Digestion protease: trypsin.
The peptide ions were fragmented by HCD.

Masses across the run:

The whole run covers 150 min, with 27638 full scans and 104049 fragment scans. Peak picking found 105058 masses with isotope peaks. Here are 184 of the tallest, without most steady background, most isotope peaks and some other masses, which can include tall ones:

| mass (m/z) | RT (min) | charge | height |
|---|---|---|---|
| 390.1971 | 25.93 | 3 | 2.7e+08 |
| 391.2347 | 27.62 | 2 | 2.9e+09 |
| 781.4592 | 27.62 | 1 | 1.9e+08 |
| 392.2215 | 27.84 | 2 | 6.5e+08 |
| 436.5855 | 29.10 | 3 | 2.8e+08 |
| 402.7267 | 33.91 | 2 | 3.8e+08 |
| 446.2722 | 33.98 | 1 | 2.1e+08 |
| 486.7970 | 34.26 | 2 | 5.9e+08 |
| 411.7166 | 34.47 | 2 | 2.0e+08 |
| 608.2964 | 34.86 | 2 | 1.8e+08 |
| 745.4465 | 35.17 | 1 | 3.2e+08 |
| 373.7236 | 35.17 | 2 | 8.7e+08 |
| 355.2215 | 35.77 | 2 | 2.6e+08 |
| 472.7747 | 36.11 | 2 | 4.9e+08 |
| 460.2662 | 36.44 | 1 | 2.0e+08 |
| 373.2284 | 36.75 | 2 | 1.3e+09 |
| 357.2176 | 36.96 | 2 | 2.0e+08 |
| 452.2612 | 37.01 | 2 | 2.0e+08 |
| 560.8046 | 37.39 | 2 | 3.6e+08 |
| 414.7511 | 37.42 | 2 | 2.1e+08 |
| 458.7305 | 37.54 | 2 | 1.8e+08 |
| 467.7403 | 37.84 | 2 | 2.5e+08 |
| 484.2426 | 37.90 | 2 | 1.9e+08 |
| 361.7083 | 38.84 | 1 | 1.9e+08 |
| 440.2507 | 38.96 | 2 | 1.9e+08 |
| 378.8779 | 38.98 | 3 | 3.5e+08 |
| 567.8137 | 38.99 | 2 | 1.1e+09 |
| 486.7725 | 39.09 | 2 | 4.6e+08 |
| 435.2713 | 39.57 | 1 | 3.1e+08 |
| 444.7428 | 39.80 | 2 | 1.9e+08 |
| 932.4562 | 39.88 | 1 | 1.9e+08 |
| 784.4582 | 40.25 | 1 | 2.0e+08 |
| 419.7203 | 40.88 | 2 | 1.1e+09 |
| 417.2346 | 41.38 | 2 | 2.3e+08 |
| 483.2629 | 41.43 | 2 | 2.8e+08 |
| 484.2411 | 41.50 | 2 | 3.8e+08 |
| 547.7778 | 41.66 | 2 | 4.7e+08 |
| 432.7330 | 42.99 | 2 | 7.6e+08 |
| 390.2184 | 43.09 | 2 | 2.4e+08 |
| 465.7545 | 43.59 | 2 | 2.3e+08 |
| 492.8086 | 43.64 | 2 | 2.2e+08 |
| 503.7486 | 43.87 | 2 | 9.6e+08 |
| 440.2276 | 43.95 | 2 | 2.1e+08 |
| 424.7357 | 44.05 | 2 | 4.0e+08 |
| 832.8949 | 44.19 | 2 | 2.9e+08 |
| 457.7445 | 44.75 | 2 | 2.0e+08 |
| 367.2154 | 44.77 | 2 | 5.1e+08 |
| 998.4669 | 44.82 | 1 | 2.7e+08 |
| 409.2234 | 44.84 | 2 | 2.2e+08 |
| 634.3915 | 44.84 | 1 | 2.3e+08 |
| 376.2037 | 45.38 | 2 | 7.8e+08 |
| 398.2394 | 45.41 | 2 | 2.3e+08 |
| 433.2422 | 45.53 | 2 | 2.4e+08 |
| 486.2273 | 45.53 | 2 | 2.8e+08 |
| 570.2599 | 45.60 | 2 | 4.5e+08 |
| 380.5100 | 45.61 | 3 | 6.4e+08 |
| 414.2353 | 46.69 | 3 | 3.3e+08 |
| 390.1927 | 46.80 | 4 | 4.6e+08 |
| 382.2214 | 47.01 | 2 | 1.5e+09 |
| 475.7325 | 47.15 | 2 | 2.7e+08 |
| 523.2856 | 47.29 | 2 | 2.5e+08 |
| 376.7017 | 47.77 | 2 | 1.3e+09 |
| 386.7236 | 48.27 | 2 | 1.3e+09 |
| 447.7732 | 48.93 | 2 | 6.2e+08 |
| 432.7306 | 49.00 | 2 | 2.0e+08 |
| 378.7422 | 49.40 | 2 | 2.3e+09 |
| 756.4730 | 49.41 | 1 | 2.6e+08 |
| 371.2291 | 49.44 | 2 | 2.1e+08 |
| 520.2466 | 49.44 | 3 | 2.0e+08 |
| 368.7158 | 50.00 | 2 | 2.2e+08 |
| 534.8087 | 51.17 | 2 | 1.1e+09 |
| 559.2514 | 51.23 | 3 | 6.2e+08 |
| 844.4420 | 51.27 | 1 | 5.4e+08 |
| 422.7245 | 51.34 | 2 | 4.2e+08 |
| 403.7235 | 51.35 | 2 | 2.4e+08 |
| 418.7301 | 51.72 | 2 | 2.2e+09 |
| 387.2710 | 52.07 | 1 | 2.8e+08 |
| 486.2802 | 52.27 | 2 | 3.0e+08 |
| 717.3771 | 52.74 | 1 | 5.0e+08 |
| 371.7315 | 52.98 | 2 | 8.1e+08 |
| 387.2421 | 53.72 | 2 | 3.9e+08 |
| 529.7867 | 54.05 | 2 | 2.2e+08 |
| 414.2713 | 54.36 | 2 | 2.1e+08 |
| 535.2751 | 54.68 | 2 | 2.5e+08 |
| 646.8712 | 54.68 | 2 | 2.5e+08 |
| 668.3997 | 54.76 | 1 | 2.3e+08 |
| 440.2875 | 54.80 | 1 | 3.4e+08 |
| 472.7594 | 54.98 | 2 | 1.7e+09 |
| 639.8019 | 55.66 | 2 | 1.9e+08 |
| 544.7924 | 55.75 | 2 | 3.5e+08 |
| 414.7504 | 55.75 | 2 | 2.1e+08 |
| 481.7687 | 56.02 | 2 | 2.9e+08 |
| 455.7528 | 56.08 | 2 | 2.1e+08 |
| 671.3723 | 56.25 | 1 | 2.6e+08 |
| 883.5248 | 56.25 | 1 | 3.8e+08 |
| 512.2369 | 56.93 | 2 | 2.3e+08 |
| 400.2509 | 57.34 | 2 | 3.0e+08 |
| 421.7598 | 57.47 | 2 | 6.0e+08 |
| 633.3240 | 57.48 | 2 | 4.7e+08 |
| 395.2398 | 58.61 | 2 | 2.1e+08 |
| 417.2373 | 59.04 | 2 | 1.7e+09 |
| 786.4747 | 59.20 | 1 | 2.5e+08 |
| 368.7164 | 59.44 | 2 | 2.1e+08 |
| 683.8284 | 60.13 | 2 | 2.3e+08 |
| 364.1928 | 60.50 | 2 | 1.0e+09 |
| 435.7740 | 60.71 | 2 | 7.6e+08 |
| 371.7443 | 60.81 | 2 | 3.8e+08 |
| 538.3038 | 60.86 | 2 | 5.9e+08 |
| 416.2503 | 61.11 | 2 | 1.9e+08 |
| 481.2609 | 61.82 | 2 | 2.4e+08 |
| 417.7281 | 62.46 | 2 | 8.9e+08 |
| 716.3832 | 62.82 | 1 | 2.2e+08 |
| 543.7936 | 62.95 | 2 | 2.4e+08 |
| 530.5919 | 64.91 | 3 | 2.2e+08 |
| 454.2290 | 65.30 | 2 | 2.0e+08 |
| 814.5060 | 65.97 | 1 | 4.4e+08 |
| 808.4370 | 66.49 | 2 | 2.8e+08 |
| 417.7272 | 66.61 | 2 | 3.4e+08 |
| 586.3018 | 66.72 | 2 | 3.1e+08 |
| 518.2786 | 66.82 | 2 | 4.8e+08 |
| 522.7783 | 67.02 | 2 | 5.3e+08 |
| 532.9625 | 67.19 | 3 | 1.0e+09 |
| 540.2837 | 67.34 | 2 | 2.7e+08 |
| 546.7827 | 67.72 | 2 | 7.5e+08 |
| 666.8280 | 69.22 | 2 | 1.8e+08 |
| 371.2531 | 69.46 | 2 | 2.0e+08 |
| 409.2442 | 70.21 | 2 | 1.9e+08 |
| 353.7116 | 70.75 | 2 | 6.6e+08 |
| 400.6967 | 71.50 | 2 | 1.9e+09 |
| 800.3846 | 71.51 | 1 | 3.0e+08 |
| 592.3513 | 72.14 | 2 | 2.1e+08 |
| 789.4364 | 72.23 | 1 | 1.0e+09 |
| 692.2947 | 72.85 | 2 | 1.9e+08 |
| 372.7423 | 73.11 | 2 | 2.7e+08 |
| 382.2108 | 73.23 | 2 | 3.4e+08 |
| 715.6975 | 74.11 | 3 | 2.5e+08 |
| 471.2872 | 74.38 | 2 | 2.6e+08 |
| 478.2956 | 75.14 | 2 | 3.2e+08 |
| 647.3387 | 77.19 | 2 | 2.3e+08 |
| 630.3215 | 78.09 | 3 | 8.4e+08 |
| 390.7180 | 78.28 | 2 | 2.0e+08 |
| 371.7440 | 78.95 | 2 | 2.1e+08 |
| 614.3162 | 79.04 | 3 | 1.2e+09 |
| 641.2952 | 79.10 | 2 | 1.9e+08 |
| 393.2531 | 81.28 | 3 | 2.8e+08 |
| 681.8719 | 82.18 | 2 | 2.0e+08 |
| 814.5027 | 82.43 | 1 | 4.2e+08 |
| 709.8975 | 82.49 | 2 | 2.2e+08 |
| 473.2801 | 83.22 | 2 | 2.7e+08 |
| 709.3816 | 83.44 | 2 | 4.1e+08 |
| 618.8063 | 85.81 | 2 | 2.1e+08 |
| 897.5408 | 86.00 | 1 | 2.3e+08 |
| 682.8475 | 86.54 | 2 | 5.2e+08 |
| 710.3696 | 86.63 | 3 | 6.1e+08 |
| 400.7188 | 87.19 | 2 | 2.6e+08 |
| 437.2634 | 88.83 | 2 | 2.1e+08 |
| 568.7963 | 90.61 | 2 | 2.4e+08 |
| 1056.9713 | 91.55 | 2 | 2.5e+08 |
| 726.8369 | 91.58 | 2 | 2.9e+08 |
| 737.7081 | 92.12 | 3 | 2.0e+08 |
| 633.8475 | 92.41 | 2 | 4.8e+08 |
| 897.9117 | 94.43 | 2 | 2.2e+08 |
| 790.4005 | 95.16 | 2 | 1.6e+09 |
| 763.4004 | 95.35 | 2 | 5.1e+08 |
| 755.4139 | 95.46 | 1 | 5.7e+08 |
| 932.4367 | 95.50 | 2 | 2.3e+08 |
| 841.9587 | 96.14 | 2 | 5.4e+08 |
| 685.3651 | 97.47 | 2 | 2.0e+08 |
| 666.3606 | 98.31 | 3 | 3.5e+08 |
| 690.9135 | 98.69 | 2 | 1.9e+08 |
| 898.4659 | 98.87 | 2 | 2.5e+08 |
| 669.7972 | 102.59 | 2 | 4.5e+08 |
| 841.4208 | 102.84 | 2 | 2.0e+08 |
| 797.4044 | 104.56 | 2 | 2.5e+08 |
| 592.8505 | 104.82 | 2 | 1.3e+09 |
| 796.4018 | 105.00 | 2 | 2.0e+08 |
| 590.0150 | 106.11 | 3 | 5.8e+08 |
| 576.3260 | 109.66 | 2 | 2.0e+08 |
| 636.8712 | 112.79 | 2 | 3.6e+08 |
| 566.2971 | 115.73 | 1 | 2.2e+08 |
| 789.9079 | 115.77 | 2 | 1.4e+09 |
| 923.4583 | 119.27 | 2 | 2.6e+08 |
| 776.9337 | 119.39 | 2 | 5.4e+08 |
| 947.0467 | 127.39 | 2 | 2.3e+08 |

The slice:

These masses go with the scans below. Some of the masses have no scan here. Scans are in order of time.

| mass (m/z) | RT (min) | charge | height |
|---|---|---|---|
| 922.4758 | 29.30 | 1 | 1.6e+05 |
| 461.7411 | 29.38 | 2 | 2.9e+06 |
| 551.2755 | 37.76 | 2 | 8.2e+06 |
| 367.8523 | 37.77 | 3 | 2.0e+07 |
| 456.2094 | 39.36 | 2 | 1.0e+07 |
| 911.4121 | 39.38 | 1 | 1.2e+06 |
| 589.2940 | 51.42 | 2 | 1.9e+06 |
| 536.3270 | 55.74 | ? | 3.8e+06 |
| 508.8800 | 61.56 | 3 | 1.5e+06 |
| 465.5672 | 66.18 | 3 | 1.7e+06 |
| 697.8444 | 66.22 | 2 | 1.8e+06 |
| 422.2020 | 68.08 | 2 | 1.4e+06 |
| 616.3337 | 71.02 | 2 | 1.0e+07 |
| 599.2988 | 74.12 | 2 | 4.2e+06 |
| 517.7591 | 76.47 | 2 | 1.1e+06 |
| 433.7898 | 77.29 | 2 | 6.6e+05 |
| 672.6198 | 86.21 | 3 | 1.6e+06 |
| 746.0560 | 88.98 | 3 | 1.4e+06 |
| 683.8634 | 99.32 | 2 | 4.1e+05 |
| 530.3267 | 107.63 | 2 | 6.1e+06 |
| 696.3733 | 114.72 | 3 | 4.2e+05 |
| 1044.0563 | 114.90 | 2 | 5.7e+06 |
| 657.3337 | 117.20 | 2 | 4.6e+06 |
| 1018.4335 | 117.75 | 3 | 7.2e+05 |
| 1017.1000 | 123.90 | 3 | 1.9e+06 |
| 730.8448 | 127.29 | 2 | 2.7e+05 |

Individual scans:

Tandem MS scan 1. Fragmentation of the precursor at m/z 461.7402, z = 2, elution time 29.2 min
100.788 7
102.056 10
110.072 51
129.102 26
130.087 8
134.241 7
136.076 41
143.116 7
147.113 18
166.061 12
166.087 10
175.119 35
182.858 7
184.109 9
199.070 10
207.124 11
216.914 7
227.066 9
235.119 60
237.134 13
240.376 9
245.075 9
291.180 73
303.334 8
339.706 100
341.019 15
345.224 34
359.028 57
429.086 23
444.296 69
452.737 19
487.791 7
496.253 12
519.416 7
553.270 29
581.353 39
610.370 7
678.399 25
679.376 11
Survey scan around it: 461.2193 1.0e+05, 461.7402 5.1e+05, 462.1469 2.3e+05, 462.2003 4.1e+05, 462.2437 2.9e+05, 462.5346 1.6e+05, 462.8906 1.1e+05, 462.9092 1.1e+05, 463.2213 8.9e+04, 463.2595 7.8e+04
Suggested sequence: EDPHVAVR
Est. probability: 0.98
Ion assignments: y1 at 175.119 | y3 at 345.224 | y4 at 444.296 | y5 at 581.353 | y5^2+ at 291.180 | y6 at 678.399 | y6^2+ at 339.706 | b2 at 245.075 | b2-H2O at 227.066 | a1 at 102.056 | parent-H2O^2+ at 452.737 | internal PH-CO at 207.124 | internal PH at 235.119 | internal HV at 237.134 | immonium H at 110.072

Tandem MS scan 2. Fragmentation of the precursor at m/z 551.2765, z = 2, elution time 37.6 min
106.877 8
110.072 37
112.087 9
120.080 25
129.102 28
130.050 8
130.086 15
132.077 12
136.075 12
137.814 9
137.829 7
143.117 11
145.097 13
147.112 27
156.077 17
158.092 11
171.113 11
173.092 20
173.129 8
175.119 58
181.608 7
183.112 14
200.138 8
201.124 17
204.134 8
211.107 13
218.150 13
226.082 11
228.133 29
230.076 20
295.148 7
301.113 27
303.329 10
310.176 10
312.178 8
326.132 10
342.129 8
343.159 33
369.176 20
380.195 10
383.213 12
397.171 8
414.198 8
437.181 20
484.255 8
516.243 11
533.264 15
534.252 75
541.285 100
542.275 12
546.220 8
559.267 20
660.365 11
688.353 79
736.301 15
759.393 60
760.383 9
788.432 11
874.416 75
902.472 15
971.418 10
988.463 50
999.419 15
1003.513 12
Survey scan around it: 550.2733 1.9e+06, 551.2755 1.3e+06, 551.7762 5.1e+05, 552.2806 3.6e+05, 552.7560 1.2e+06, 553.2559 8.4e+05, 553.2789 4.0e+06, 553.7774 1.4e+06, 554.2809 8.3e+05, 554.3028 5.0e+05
Suggested sequence: INDAFGTAHR
Est. probability: 0.99
Ion assignments: y1 at 175.119 | y2 at 312.178 | y3 at 383.213 | y4 at 484.255 | y5 at 541.285 | y6 at 688.353 | y7 at 759.393 | y7^2+ at 380.195 | y8 at 874.416 | y9 at 988.463 | b2 at 228.133 | b3 at 343.159 | b4 at 414.198 | y1-NH3 at 158.092 | y2-NH3 at 295.148 | y9-NH3 at 971.418 | b2-NH3 at 211.107 | b3-NH3 at 326.132 | b4-NH3 at 397.171 | a2 at 200.138 | parent-H2O^2+ at 542.275 | internal TA-CO at 145.097 | internal TA at 173.092 | internal ND at 230.076 | internal NDA at 301.113 | immonium H at 110.072 | immonium R-NH3 at 112.087 | immonium F at 120.080

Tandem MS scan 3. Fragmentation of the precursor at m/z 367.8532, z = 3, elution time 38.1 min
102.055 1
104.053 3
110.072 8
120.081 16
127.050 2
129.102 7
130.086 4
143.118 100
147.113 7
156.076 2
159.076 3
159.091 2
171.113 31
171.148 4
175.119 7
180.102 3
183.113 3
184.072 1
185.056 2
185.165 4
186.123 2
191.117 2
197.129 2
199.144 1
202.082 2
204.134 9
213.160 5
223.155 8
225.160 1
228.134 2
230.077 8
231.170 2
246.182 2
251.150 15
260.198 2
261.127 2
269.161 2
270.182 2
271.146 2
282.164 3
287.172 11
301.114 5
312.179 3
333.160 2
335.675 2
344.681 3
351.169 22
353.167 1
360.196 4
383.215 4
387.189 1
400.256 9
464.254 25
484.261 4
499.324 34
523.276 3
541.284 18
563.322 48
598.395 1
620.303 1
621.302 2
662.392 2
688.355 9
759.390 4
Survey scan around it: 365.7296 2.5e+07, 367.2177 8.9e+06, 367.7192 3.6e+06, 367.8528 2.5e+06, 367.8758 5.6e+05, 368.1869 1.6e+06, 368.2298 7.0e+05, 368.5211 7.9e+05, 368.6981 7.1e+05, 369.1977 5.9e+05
The same neutral mass as scan 2, at another charge and at about the same time. Shared peaks include scan 2's b2, y1, y2, y3, y4, y5, y6 and y7.
Suggested sequence: INDAFGTAHR
Est. probability: 0.99
Ion assignments: y1 at 175.119 | y2 at 312.179 | y3 at 383.215 | y4 at 484.261 | y5 at 541.284 | y5^2+ at 271.146 | y6 at 688.355 | y6^2+ at 344.681 | y7 at 759.390 | b2 at 228.134 | y5-H2O at 523.276 | y6-H2O^2+ at 335.675 | immonium H at 110.072 | immonium F at 120.081

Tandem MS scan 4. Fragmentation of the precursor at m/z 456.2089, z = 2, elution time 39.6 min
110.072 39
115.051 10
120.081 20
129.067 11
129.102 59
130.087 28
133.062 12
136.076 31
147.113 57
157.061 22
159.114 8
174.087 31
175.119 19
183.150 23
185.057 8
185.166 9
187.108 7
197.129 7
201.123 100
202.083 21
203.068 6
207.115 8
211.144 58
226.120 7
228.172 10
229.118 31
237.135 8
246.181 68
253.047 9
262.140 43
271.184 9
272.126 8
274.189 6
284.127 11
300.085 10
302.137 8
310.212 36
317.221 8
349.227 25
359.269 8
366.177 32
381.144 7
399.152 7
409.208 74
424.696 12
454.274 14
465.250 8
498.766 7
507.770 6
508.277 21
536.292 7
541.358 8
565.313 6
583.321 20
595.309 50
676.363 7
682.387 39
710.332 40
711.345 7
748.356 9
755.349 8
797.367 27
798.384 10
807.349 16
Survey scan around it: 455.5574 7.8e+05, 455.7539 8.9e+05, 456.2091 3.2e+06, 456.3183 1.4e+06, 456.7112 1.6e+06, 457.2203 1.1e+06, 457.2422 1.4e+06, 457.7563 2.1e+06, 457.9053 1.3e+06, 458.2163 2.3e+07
Suggested sequence: NSDSVFDK
Est. probability: 0.99
Ion assignments: y1 at 147.113 | y2 at 262.140 | y3 at 409.208 | y4 at 508.277 | y5 at 595.309 | y6 at 710.332 | y7 at 797.367 | b2 at 202.083 | y1-H2O at 129.102 | y1-NH3 at 130.087 | b2-NH3 at 185.057 | b3-NH3 at 300.085 | a2 at 174.087 | internal DSV-H2O at 284.127 | internal DSV at 302.137 | immonium F at 120.081

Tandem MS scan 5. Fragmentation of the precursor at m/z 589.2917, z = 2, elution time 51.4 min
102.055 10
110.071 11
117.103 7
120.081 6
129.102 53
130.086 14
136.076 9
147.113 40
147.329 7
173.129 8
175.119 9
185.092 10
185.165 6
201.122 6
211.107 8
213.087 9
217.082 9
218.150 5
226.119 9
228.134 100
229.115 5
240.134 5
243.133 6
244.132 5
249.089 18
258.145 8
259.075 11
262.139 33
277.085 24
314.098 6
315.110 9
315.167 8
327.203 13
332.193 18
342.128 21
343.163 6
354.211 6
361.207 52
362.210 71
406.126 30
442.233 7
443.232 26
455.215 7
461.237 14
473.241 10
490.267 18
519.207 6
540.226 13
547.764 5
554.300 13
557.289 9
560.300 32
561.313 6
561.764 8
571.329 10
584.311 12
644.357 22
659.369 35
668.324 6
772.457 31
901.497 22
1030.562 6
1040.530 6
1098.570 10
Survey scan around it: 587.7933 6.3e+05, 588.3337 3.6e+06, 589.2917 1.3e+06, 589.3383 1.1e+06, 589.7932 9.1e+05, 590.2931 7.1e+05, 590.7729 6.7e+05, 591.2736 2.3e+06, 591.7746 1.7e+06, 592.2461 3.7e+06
Suggested sequence: M(+15.99)EELVVENAK
Est. probability: 0.99
Ion assignments: y1 at 147.113 | y2 at 218.150 | y3 at 332.193 | y4 at 461.237 | y5 at 560.300 | y6 at 659.369 | y7 at 772.457 | y8 at 901.497 | b2 at 277.085 | b3 at 406.126 | b4 at 519.207 | y1-H2O at 129.102 | y1-NH3 at 130.086 | y2-NH3 at 201.122 | y3-NH3 at 315.167 | y4-H2O at 443.232 | b2-CH4SO at 213.087 | b2-H2O at 259.075 | b3-CH4SO at 342.128 | b4-CH4SO at 455.215 | a2 at 249.089 | parent-CH4SO^2+ at 557.289 | internal VEN at 343.163 | immonium E at 102.055

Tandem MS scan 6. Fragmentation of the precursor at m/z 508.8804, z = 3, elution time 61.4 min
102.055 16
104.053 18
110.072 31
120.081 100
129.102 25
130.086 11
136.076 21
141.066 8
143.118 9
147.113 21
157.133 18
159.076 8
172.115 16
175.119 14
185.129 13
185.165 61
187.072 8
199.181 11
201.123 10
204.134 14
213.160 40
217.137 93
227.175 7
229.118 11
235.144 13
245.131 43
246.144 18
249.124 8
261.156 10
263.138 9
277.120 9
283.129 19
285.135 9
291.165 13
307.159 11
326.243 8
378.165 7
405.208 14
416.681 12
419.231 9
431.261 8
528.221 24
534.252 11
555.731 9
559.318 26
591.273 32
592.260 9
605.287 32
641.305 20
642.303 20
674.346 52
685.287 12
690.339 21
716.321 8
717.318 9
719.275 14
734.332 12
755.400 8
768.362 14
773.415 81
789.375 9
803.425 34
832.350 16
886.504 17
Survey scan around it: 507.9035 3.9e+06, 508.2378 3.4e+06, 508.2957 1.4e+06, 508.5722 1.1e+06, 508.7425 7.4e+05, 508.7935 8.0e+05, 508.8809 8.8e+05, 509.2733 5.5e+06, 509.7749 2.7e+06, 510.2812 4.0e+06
Suggested sequence: ADEVDYFHEEDR
Est. probability: 0.90
Ion assignments: y1 at 175.119 | y5 at 685.287 | y6 at 832.350 | y6^2+ at 416.681 | y8^2+ at 555.731 | b2 at 187.072 | a2 at 159.076 | immonium E at 102.055 | immonium H at 110.072 | immonium F at 120.081 | immonium Y at 136.076
Probably co-isolated: FGHDAIFEAENSGK (3+), giving y1 at 147.113 | y2 at 204.134 | y3 at 291.165 | y4 at 405.208 | b5 at 528.221 | y5 at 534.252 | y6 at 605.287 | b6 at 641.305 | y7 at 734.332

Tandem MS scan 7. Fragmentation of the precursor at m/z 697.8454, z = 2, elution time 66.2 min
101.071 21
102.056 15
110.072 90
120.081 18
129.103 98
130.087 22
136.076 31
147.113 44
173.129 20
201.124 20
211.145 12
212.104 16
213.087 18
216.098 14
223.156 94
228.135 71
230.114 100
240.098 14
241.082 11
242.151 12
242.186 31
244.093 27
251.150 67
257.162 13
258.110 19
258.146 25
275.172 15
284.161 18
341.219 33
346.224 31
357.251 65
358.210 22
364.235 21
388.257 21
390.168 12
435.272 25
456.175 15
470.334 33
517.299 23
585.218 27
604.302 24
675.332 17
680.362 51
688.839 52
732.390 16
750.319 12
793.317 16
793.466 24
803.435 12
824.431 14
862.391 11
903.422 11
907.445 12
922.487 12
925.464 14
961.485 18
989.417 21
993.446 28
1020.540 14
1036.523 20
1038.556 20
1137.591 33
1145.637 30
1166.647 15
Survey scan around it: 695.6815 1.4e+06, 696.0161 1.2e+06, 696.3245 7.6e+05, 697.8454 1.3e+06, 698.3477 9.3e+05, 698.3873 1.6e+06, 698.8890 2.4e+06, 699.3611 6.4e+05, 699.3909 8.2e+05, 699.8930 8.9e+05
Suggested sequence: QETNELYELQK
Est. probability: 0.99
Ion assignments: y1 at 147.113 | y2 at 275.172 | y3 at 388.257 | y4 at 517.299 | y5 at 680.362 | y7 at 922.487 | y8 at 1036.523 | y9 at 1137.591 | b2 at 258.110 | y1-H2O at 129.103 | y1-NH3 at 130.087 | y2-H2O at 257.162 | y2-NH3 at 258.146 | b2-H2O at 240.098 | b2-NH3 at 241.082 | b4-NH3 at 456.175 | b5-NH3 at 585.218 | b8-H2O at 989.417 | a1 at 101.071 | a2 at 230.114 | parent-H2O^2+ at 688.839 | immonium E at 102.056 | immonium Y at 136.076

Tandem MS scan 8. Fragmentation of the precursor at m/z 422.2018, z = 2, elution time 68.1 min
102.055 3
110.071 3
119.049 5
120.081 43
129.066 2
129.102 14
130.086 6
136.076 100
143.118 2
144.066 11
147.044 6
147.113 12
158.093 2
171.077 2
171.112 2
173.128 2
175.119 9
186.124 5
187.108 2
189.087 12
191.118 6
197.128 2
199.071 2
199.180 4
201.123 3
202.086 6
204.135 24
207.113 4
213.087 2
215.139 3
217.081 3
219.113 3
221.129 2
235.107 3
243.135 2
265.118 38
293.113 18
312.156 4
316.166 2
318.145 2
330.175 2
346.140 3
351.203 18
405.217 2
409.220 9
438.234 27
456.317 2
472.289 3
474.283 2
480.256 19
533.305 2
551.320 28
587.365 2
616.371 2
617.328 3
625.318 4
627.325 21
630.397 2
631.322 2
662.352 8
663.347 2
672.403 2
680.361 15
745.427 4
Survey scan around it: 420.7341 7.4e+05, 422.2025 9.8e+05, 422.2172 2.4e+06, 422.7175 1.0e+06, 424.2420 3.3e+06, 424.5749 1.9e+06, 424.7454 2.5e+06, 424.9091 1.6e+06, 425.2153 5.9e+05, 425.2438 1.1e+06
Suggested sequence: DTFASFR
Est. probability: 0.70
Other candidates: none of these, 0.30
Ion assignments: y1 at 175.119 | y3 at 409.220 | y4 at 480.256 | y5 at 627.325 | b2 at 217.081 | y1-NH3 at 158.093 | b2-H2O at 199.071 | b3-H2O at 346.140 | a2 at 189.087 | immonium F at 120.081
Probably co-isolated: YEISFGK (2+), giving y1 at 147.113 | y2 at 204.135 | b2 at 293.113 | y3 at 351.203 | y4 at 438.234 | y5 at 551.320 | y6 at 680.361

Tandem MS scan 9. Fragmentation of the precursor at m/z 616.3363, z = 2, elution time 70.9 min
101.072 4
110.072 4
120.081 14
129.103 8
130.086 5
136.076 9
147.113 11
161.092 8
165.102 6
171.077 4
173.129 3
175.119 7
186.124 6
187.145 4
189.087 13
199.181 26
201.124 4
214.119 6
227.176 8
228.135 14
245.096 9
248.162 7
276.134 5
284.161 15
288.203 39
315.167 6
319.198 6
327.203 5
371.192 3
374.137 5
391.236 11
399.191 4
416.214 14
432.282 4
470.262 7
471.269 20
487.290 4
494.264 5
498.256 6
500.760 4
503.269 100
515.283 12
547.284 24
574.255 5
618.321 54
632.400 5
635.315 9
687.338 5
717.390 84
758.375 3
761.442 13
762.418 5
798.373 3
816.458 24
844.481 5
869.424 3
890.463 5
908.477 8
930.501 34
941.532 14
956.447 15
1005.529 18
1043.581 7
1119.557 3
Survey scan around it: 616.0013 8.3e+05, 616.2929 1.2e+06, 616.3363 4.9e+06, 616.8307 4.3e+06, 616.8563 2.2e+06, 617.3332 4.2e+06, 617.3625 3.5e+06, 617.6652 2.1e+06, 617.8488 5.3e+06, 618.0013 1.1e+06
Suggested sequence: TSLNVVAGSDLR
Est. probability: 0.99
Ion assignments: y1 at 175.119 | y2 at 288.203 | y5 at 547.284 | y6 at 618.321 | y7 at 717.390 | y8 at 816.458 | y9 at 930.501 | y10 at 1043.581 | b2 at 189.087 | b4 at 416.214 | b5 at 515.283 | b2-H2O at 171.077 | b3-H2O at 284.161 | b4-NH3 at 399.191 | b5-NH3 at 498.256 | a2 at 161.092 | a5 at 487.290 | internal SL-CO at 173.129 | internal NV-CO at 186.124 | internal SL at 201.124 | internal NV at 214.119 | internal LN at 228.135 | internal SLN at 315.167 | internal LNV at 327.203

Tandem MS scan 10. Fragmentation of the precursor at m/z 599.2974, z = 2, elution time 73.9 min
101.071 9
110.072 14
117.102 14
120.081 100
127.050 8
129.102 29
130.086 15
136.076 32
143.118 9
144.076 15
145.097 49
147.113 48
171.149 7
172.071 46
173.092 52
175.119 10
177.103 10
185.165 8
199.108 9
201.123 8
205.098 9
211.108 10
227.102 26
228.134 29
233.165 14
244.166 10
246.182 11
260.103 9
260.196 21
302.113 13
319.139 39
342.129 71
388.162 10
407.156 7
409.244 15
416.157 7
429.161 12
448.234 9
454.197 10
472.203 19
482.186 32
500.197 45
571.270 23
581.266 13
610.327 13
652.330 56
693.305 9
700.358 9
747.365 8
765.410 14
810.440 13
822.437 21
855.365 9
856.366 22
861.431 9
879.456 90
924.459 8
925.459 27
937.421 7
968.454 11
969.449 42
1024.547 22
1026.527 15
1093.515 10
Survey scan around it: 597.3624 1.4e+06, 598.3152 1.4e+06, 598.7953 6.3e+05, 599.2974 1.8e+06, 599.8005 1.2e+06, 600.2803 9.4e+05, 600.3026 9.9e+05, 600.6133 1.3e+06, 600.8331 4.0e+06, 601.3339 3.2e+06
Suggested sequence: NGFGGIGGEYVK
Est. probability: 0.99
Ion assignments: y1 at 147.113 | y2 at 246.182 | y3 at 409.244 | y6 at 652.330 | y7 at 765.410 | y8 at 822.437 | y9 at 879.456 | y10 at 1026.527 | b2 at 172.071 | b3 at 319.139 | y1-H2O at 129.102 | y1-NH3 at 130.086 | b3-NH3 at 302.113 | b5-NH3 at 416.157 | a2 at 144.076 | internal GGI at 228.134 | internal GGEY at 407.156 | immonium F at 120.081 | immonium Y at 136.076

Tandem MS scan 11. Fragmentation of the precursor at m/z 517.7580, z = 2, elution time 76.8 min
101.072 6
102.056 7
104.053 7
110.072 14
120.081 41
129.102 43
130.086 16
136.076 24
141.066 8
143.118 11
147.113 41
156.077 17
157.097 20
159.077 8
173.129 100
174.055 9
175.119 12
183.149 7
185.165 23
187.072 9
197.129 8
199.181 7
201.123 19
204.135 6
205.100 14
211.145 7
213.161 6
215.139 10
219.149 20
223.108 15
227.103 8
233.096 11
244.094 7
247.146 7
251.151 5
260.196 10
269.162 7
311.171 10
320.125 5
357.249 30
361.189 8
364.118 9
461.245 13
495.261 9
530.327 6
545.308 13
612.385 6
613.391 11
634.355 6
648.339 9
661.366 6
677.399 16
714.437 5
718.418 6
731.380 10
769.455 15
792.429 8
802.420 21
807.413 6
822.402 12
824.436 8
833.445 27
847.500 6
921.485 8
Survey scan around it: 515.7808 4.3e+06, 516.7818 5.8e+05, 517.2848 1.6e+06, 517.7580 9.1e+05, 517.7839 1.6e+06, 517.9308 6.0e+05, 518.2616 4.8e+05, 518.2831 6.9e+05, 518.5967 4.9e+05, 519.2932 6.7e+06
Suggested sequence: TMAWGLEAR
Est. probability: 0.70
Other candidates: none of these, 0.30
Ion assignments: y1 at 175.119 | y5 at 545.308 | y6 at 731.380 | y7 at 802.420 | b2 at 233.096 | a2 at 205.100 | immonium E at 102.056 | immonium M at 104.053

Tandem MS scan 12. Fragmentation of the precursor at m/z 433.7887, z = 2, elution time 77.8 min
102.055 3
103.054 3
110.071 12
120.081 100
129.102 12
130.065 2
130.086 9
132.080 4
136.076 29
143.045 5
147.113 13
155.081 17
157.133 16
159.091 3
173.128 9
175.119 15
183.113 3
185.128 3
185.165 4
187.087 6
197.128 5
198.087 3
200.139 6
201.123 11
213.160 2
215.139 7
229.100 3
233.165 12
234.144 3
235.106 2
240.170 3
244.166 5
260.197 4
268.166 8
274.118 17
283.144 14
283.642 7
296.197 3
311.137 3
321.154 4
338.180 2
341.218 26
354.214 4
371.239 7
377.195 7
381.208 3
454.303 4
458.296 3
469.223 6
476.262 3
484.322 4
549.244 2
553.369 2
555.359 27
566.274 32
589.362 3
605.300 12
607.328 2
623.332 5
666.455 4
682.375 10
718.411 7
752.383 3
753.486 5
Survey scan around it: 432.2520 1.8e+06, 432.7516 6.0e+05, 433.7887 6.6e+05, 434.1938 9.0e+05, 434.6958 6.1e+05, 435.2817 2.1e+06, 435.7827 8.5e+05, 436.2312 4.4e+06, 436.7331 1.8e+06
Suggested sequence: ISLVIPPK
Est. probability: 0.99
Ion assignments: y1 at 147.113 | y2 at 244.166 | y3 at 341.218 | y4 at 454.303 | y5 at 553.369 | y6 at 666.455 | y7 at 753.486 | b2 at 201.123 | y1-H2O at 129.102 | y1-NH3 at 130.086 | b2-H2O at 183.113 | b3-H2O at 296.197 | a2 at 173.128

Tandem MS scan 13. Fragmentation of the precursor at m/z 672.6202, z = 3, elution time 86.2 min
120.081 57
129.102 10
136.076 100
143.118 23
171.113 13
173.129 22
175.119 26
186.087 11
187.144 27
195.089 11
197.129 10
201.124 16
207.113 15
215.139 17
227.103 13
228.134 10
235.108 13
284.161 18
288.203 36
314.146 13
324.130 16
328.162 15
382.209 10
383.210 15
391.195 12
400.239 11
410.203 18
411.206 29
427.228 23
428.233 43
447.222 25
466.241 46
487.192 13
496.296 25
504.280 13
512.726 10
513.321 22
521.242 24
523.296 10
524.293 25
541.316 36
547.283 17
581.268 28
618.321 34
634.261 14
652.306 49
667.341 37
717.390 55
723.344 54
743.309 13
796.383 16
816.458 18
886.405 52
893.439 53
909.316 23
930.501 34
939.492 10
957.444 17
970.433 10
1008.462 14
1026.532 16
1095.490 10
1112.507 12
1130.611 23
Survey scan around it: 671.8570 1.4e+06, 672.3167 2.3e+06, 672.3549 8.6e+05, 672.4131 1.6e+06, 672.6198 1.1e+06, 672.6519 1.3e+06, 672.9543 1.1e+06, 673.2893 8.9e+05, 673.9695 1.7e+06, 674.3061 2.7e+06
Suggested sequence: GHEYFC(+57.02)DVDPEYITDR
Est. probability: 0.99
Ion assignments: y1 at 175.119 | y3 at 391.195 | y4 at 504.280 | y5 at 667.341 | y6 at 796.383 | y7 at 893.439 | y7^2+ at 447.222 | y8 at 1008.462 | b2 at 195.089 | b3 at 324.130 | b4 at 487.192 | b5 at 634.261 | b7 at 909.316 | immonium F at 120.081 | immonium Y at 136.076

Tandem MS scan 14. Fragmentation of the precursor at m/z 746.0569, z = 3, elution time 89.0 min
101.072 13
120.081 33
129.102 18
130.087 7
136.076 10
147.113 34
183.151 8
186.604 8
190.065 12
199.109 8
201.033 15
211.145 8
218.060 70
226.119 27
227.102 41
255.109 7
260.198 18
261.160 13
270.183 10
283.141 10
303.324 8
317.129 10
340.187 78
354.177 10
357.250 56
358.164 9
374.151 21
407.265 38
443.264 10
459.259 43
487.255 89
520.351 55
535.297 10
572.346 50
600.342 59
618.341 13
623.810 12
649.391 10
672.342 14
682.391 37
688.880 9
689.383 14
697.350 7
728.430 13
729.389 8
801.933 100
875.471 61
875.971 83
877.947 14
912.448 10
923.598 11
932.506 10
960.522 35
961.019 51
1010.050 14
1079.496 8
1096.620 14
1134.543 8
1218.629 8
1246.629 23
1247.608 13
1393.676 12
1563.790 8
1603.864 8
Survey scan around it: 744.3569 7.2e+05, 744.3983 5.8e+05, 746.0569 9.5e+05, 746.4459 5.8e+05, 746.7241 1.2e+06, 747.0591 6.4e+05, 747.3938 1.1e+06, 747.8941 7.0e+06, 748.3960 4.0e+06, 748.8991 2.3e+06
Suggested sequence: GC(+57.02)VGIFPEGGSHDRPSLLPIK
Est. probability: 0.99
Ion assignments: y1 at 147.113 | y2 at 260.198 | y3 at 357.250 | y8 at 923.598 | y13^2+ at 688.880 | y15^2+ at 801.933 | y16^2+ at 875.471 | y18^2+ at 960.522 | y19^2+ at 1010.050 | b2 at 218.060 | b3 at 317.129 | b4 at 374.151 | y1-H2O at 129.102 | y1-NH3 at 130.087 | a2 at 190.065 | internal VGI at 270.183 | internal IFPE at 487.255 | immonium F at 120.081 | y13^2+ isotope at 689.383 | y16^2+ isotope at 875.971 | y18^2+ isotope at 961.019

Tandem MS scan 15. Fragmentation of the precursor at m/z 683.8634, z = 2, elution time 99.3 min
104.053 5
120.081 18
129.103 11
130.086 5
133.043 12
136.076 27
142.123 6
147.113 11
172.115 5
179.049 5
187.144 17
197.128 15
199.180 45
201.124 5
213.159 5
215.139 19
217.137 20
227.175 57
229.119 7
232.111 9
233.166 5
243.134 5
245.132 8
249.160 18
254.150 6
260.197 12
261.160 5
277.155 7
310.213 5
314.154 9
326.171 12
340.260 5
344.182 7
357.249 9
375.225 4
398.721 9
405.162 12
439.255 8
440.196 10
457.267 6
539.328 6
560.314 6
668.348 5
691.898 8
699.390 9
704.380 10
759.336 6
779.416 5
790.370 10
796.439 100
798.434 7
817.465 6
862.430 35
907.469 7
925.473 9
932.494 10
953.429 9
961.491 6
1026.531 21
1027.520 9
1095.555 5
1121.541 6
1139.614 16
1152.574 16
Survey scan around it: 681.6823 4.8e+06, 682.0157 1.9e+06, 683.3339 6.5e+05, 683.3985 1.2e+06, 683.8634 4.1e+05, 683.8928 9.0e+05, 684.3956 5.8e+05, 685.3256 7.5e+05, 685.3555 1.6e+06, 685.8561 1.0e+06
Suggested sequence: LTGYDLSIEDLK
Est. probability: 0.99
Ion assignments: y1 at 147.113 | y2 at 260.197 | y3 at 375.225 | y6 at 704.380 | y7 at 817.465 | y8 at 932.494 | y9 at 1095.555 | y10 at 1152.574 | b2 at 215.139 | y1-H2O at 129.103 | y1-NH3 at 130.086 | y6-NH3^2+ at 344.182 | b2-H2O at 197.128 | b3-H2O at 254.150 | a2 at 187.144 | immonium Y at 136.076

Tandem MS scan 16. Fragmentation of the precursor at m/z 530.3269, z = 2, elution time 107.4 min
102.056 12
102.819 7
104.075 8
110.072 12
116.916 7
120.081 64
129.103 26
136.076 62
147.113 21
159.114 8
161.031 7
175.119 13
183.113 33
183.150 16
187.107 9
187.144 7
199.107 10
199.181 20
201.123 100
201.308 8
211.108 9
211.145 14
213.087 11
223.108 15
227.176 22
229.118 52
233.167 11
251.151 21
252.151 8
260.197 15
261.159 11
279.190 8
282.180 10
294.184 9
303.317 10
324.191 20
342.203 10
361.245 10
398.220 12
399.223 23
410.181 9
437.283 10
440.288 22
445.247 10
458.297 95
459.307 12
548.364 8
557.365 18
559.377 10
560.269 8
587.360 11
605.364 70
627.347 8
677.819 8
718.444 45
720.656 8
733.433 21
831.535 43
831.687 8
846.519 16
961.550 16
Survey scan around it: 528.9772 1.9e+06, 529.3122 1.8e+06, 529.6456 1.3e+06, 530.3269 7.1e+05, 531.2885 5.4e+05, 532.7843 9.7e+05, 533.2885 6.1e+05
Suggested sequence: EVLLFPTLK
Est. probability: 0.99
Ion assignments: y1 at 147.113 | y2 at 260.197 | y3 at 361.245 | y4 at 458.297 | y5 at 605.364 | y6 at 718.444 | y7 at 831.535 | b2 at 229.118 | b3 at 342.203 | y1-H2O at 129.103 | y4-H2O at 440.288 | y5-H2O at 587.360 | y5-H2O^2+ at 294.184 | b2-H2O at 211.108 | b3-H2O at 324.191 | a1 at 102.056 | a2 at 201.123 | internal PT at 199.107 | internal LL-CO at 199.181 | internal LL at 227.176 | internal LF-CO at 233.167 | internal LF at 261.159 | immonium F at 120.081

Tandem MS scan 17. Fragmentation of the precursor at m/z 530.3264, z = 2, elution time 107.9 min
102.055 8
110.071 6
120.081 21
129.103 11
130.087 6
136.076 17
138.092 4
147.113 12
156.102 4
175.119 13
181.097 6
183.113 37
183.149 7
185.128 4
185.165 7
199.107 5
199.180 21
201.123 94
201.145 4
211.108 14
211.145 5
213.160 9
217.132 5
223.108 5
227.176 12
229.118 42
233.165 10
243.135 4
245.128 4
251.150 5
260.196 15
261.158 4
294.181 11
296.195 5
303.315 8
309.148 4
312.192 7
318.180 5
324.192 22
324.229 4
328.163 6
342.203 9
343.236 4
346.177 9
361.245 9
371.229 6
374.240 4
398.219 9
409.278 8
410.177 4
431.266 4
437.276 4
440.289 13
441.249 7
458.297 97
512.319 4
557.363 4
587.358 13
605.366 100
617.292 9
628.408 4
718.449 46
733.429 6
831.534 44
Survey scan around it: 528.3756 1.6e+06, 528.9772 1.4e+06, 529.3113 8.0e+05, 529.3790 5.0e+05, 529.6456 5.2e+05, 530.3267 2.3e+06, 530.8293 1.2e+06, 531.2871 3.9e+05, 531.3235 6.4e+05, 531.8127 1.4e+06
Same precursor as scan 16. The peaks in common include scan 16's b3, y1, y2, y3, y4, y5, y6 and y7.
Suggested sequence: EVLLFPTLK
Est. probability: 0.99
Ion assignments: y1 at 147.113 | y2 at 260.196 | y3 at 361.245 | y4 at 458.297 | y5 at 605.366 | y6 at 718.449 | y7 at 831.534 | b2 at 229.118 | b3 at 342.203 | y1-H2O at 129.103 | y1-NH3 at 130.087 | y3-H2O at 343.236 | y4-H2O at 440.289 | y5-H2O at 587.358 | y5-H2O^2+ at 294.181 | b2-H2O at 211.108 | b3-H2O at 324.192 | b4-H2O at 437.276 | a1 at 102.055 | a2 at 201.123 | internal PT-H2O at 181.097 | internal VL-CO at 185.165 | internal PT at 199.107 | internal LL-CO at 199.180 | internal VL at 213.160 | internal FP-CO at 217.132 | internal LL at 227.176 | internal LF-CO at 233.165 | internal FP at 245.128 | internal LF at 261.158 | internal PTL at 312.192 | internal FPT-H2O at 328.163 | internal FPT at 346.177 | immonium F at 120.081

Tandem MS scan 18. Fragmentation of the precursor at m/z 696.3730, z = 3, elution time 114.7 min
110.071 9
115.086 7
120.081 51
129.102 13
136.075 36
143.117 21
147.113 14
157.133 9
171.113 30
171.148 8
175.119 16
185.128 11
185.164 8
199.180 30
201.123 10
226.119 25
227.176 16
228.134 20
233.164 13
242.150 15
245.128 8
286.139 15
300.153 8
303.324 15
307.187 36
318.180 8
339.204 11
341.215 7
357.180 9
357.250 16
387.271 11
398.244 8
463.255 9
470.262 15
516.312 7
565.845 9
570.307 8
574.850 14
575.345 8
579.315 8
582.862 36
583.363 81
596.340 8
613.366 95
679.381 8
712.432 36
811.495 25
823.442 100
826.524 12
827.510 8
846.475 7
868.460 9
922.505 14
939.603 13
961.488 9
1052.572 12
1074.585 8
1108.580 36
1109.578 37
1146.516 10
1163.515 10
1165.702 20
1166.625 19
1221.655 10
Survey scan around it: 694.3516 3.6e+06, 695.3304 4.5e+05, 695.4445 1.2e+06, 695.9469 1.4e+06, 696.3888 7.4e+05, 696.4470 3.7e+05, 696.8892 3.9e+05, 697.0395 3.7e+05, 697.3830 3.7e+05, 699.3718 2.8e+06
Suggested sequence: ILENYQTEDGLVVPEVLR
Est. probability: 0.99
Ion assignments: y1 at 175.119 | y3 at 387.271 | y4 at 516.312 | y5 at 613.366 | y5^2+ at 307.187 | y6 at 712.432 | y7 at 811.495 | b2 at 227.176 | b4 at 470.262 | b10 at 1163.515 | y5-NH3 at 596.340 | a2 at 199.180 | internal DGL at 286.139 | immonium Y at 136.075

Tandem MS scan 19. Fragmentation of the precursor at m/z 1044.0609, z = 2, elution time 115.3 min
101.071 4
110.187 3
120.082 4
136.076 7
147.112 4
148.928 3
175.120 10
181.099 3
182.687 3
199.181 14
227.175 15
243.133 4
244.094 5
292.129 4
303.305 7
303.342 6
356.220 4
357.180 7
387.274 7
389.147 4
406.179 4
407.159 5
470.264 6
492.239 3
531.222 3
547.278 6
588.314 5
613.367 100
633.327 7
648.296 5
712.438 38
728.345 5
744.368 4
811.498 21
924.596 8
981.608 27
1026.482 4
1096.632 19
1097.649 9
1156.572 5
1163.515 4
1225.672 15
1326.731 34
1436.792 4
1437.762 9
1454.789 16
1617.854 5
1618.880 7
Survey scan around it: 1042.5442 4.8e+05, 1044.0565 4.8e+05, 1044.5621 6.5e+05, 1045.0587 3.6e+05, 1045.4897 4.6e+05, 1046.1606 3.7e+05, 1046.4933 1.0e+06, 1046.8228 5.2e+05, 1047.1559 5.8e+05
The same neutral mass as scan 18, in a different charge state. Shared peaks include scan 18's b2, b4, b10, y1, y3, y5, y6 and y7.
Suggested sequence: ILENYQTEDGLVVPEVLR
Est. probability: 0.99
Ion assignments: y1 at 175.120 | y3 at 387.274 | y5 at 613.367 | y6 at 712.438 | y7 at 811.498 | y8 at 924.596 | y9 at 981.608 | y10 at 1096.632 | y11 at 1225.672 | y12 at 1326.731 | y13 at 1454.789 | y14 at 1617.854 | b2 at 227.175 | b3 at 356.220 | b4 at 470.264 | b5 at 633.327 | b10 at 1163.515 | y13-H2O at 1436.792 | y13-NH3 at 1437.762 | b6-NH3 at 744.368 | a2 at 199.181 | internal LE at 243.133 | internal EN at 244.094 | internal YQ at 292.129 | internal LEN at 357.180 | internal ENY-H2O at 389.147 | internal ENY at 407.159 | immonium Q at 101.071 | immonium Y at 136.076

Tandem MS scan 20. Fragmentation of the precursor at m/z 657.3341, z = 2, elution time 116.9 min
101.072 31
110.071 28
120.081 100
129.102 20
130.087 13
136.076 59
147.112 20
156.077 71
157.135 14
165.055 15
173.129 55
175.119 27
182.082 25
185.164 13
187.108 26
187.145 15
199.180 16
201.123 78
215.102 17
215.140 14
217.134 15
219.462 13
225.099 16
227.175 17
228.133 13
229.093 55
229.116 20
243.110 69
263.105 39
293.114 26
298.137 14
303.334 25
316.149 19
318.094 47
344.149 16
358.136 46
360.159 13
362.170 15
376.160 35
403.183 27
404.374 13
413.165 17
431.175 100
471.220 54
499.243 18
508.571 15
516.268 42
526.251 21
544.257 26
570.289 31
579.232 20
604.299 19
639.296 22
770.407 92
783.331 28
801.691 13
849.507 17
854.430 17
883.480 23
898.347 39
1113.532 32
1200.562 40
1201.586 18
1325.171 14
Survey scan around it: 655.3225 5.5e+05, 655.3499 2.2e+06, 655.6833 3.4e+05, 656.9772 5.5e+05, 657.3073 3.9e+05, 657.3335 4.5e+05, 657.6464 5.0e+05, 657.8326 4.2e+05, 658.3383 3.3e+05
Suggested sequence: ISDDILSVLDSH
Est. probability: 0.99
Ion assignments: y1 at 156.077 | y2 at 243.110 | y3 at 358.136 | y4 at 471.220 | y5 at 570.289 | y7 at 770.407 | y8 at 883.480 | y10 at 1113.532 | y11 at 1200.562 | b2 at 201.123 | b3 at 316.149 | b4 at 431.175 | b5 at 544.257 | y2-H2O at 225.099 | b3-H2O at 298.137 | b4-H2O at 413.165 | b5-H2O at 526.251 | a2 at 173.129 | a4 at 403.183 | a5 at 516.268 | internal SV at 187.108 | internal IL-CO at 199.180 | internal IL at 227.175 | internal DI at 229.116 | internal SDD at 318.094 | immonium H at 110.071

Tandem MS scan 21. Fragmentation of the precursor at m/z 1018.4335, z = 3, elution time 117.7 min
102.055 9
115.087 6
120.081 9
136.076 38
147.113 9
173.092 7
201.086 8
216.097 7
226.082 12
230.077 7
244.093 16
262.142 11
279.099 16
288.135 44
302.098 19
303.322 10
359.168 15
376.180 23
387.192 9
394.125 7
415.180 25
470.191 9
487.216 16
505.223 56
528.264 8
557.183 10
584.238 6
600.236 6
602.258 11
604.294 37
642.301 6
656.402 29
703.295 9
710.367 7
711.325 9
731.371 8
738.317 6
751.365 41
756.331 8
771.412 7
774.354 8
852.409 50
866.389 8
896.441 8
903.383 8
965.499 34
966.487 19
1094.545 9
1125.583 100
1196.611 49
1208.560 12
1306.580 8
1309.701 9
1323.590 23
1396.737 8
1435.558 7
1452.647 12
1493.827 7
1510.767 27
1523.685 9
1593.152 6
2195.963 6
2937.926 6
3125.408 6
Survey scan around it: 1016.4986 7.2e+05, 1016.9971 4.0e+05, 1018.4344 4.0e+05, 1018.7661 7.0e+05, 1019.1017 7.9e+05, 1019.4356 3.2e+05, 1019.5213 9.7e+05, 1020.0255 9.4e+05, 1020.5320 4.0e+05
Suggested sequence: ENPW(+3.99)ATAEYDYDAAEDNELTFVENDK
Est. probability: 0.85
Other candidates: none of these, 0.15
Ion assignments: y1 at 147.113 | y2 at 262.142 | y3 at 376.180 | y4 at 505.223 | y5 at 604.294 | y6 at 751.365 | y7 at 852.409 | y8 at 965.499 | y9 at 1094.545 | y10 at 1208.560 | y11 at 1323.590 | y12 at 1452.647 | y13 at 1523.685 | b2 at 244.093 | b5 at 602.258 | b6 at 703.295 | b7 at 774.354 | b8 at 903.383 | y4-H2O at 487.216 | y11-NH3 at 1306.580 | b2-H2O at 226.082 | b5-H2O at 584.238 | b7-H2O at 756.331 | a1 at 102.055 | a2 at 216.097 | internal AT at 173.092 | internal AE at 201.086 | internal DN at 230.077 | internal YD at 279.099 | internal PW(+3.99) at 288.135 | internal PW(+3.99)A at 359.168 | internal DYD at 394.125 | immonium F at 120.081 | immonium Y at 136.076

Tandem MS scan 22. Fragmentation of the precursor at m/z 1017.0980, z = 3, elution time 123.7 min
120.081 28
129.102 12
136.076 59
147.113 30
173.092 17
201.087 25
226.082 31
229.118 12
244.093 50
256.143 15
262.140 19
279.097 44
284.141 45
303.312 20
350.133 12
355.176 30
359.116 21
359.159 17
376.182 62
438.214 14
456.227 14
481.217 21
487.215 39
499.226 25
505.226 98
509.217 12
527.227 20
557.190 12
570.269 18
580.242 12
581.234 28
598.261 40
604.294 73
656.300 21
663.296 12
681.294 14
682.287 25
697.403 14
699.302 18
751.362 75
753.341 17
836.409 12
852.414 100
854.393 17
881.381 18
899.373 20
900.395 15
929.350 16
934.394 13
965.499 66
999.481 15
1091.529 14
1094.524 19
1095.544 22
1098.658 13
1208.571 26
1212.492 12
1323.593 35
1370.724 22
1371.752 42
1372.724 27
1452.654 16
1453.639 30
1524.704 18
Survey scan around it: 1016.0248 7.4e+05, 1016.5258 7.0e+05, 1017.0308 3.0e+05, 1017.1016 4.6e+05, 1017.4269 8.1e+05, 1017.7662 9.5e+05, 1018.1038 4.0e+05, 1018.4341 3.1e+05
Compared with scan 21, this peptide measures about 4.01 Da lighter. The peaks in common include scan 21's y5, y6, y7, y8, y9, y10, y11 and y12. Moved by the same mass: that scan's b5 to 598.261, b6 to 699.302, b8 to 899.373.
Suggested sequence: ENPWATAEYDYDAAEDNELTFVENDK
Est. probability: 0.99
Ion assignments: y1 at 147.113 | y2 at 262.140 | y3 at 376.182 | y4 at 505.226 | y5 at 604.294 | y6 at 751.362 | y7 at 852.414 | y8 at 965.499 | y9 at 1094.524 | y10 at 1208.571 | y11 at 1323.593 | y12 at 1452.654 | b2 at 244.093 | b4 at 527.227 | b5 at 598.261 | b6 at 699.302 | b8 at 899.373 | y1-H2O at 129.102 | y3-NH3 at 359.159 | y4-H2O at 487.215 | y13-H2O^2+ at 753.341 | b2-H2O at 226.082 | b4-H2O at 509.217 | b5-H2O at 580.242 | b5-NH3 at 581.234 | b6-H2O at 681.294 | b6-NH3 at 682.287 | b8-H2O at 881.381 | a4 at 499.226 | a5 at 570.269 | internal AT at 173.092 | internal AE at 201.087 | internal VE at 229.118 | internal PW-CO at 256.143 | internal YD at 279.097 | internal PW at 284.141 | internal YDA at 350.133 | internal PWA at 355.176 | internal PWAT at 456.227 | internal YDYD at 557.190 | internal PWATAE at 656.300 | immonium F at 120.081 | immonium Y at 136.076

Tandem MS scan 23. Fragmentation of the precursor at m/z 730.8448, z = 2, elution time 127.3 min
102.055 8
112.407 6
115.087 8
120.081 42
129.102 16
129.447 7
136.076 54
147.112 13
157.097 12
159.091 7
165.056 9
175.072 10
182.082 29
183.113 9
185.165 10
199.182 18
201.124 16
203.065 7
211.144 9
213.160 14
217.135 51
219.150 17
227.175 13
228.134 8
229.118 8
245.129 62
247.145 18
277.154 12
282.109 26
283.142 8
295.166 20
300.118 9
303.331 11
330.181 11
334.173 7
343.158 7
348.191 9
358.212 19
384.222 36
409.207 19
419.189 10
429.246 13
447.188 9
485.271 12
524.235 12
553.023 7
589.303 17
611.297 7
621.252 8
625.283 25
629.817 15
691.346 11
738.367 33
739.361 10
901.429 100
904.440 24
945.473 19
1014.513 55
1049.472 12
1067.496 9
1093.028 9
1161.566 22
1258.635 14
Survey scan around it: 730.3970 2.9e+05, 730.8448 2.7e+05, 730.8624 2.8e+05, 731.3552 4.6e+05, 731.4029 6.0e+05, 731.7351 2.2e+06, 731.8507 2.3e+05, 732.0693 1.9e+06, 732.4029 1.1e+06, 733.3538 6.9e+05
Suggested sequence: DSPFIYLTDFDK
Est. probability: 0.90
Ion assignments: y1 at 147.112 | y3 at 409.207 | y4 at 524.235 | y5 at 625.283 | y6 at 738.367 | y7 at 901.429 | y8 at 1014.513 | y10 at 1258.635 | y10^2+ at 629.817 | b2 at 203.065 | b3 at 300.118 | b4 at 447.188 | y1-H2O at 129.102 | b3-H2O at 282.109 | a2 at 175.072 | a4 at 419.189 | internal PF-CO at 217.135 | internal PF at 245.129 | internal IY at 277.154 | internal PFI at 358.212 | immonium F at 120.081 | immonium Y at 136.076

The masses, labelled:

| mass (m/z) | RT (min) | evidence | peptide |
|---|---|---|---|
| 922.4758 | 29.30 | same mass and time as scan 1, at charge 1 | EDPHVAVR |
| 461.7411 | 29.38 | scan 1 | EDPHVAVR |
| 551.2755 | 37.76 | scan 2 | INDAFGTAHR |
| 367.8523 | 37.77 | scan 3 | INDAFGTAHR |
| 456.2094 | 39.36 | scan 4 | NSDSVFDK |
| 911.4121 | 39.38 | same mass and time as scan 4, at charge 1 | NSDSVFDK |
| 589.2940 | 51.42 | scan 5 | M(+15.99)EELVVENAK |
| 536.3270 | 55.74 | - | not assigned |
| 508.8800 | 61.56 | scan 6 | ADEVDYFHEEDR |
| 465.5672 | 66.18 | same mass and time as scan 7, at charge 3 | QETNELYELQK |
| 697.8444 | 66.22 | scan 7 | QETNELYELQK |
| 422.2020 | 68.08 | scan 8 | DTFASFR (uncertain) |
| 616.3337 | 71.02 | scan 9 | TSLNVVAGSDLR |
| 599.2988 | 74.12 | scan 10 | NGFGGIGGEYVK |
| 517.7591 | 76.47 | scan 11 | TMAWGLEAR (uncertain) |
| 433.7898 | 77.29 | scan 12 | ISLVIPPK |
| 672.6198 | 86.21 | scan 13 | GHEYFC(+57.02)DVDPEYITDR |
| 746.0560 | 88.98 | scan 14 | GC(+57.02)VGIFPEGGSHDRPSLLPIK |
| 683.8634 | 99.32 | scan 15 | LTGYDLSIEDLK |
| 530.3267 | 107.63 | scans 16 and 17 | EVLLFPTLK |
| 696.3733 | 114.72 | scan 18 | ILENYQTEDGLVVPEVLR |
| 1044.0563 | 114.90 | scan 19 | ILENYQTEDGLVVPEVLR |
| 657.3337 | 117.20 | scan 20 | ISDDILSVLDSH |
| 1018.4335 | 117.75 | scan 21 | ENPW(+3.99)ATAEYDYDAAEDNELTFVENDK |
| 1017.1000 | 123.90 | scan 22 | ENPWATAEYDYDAAEDNELTFVENDK |
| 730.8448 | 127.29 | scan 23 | DSPFIYLTDFDK |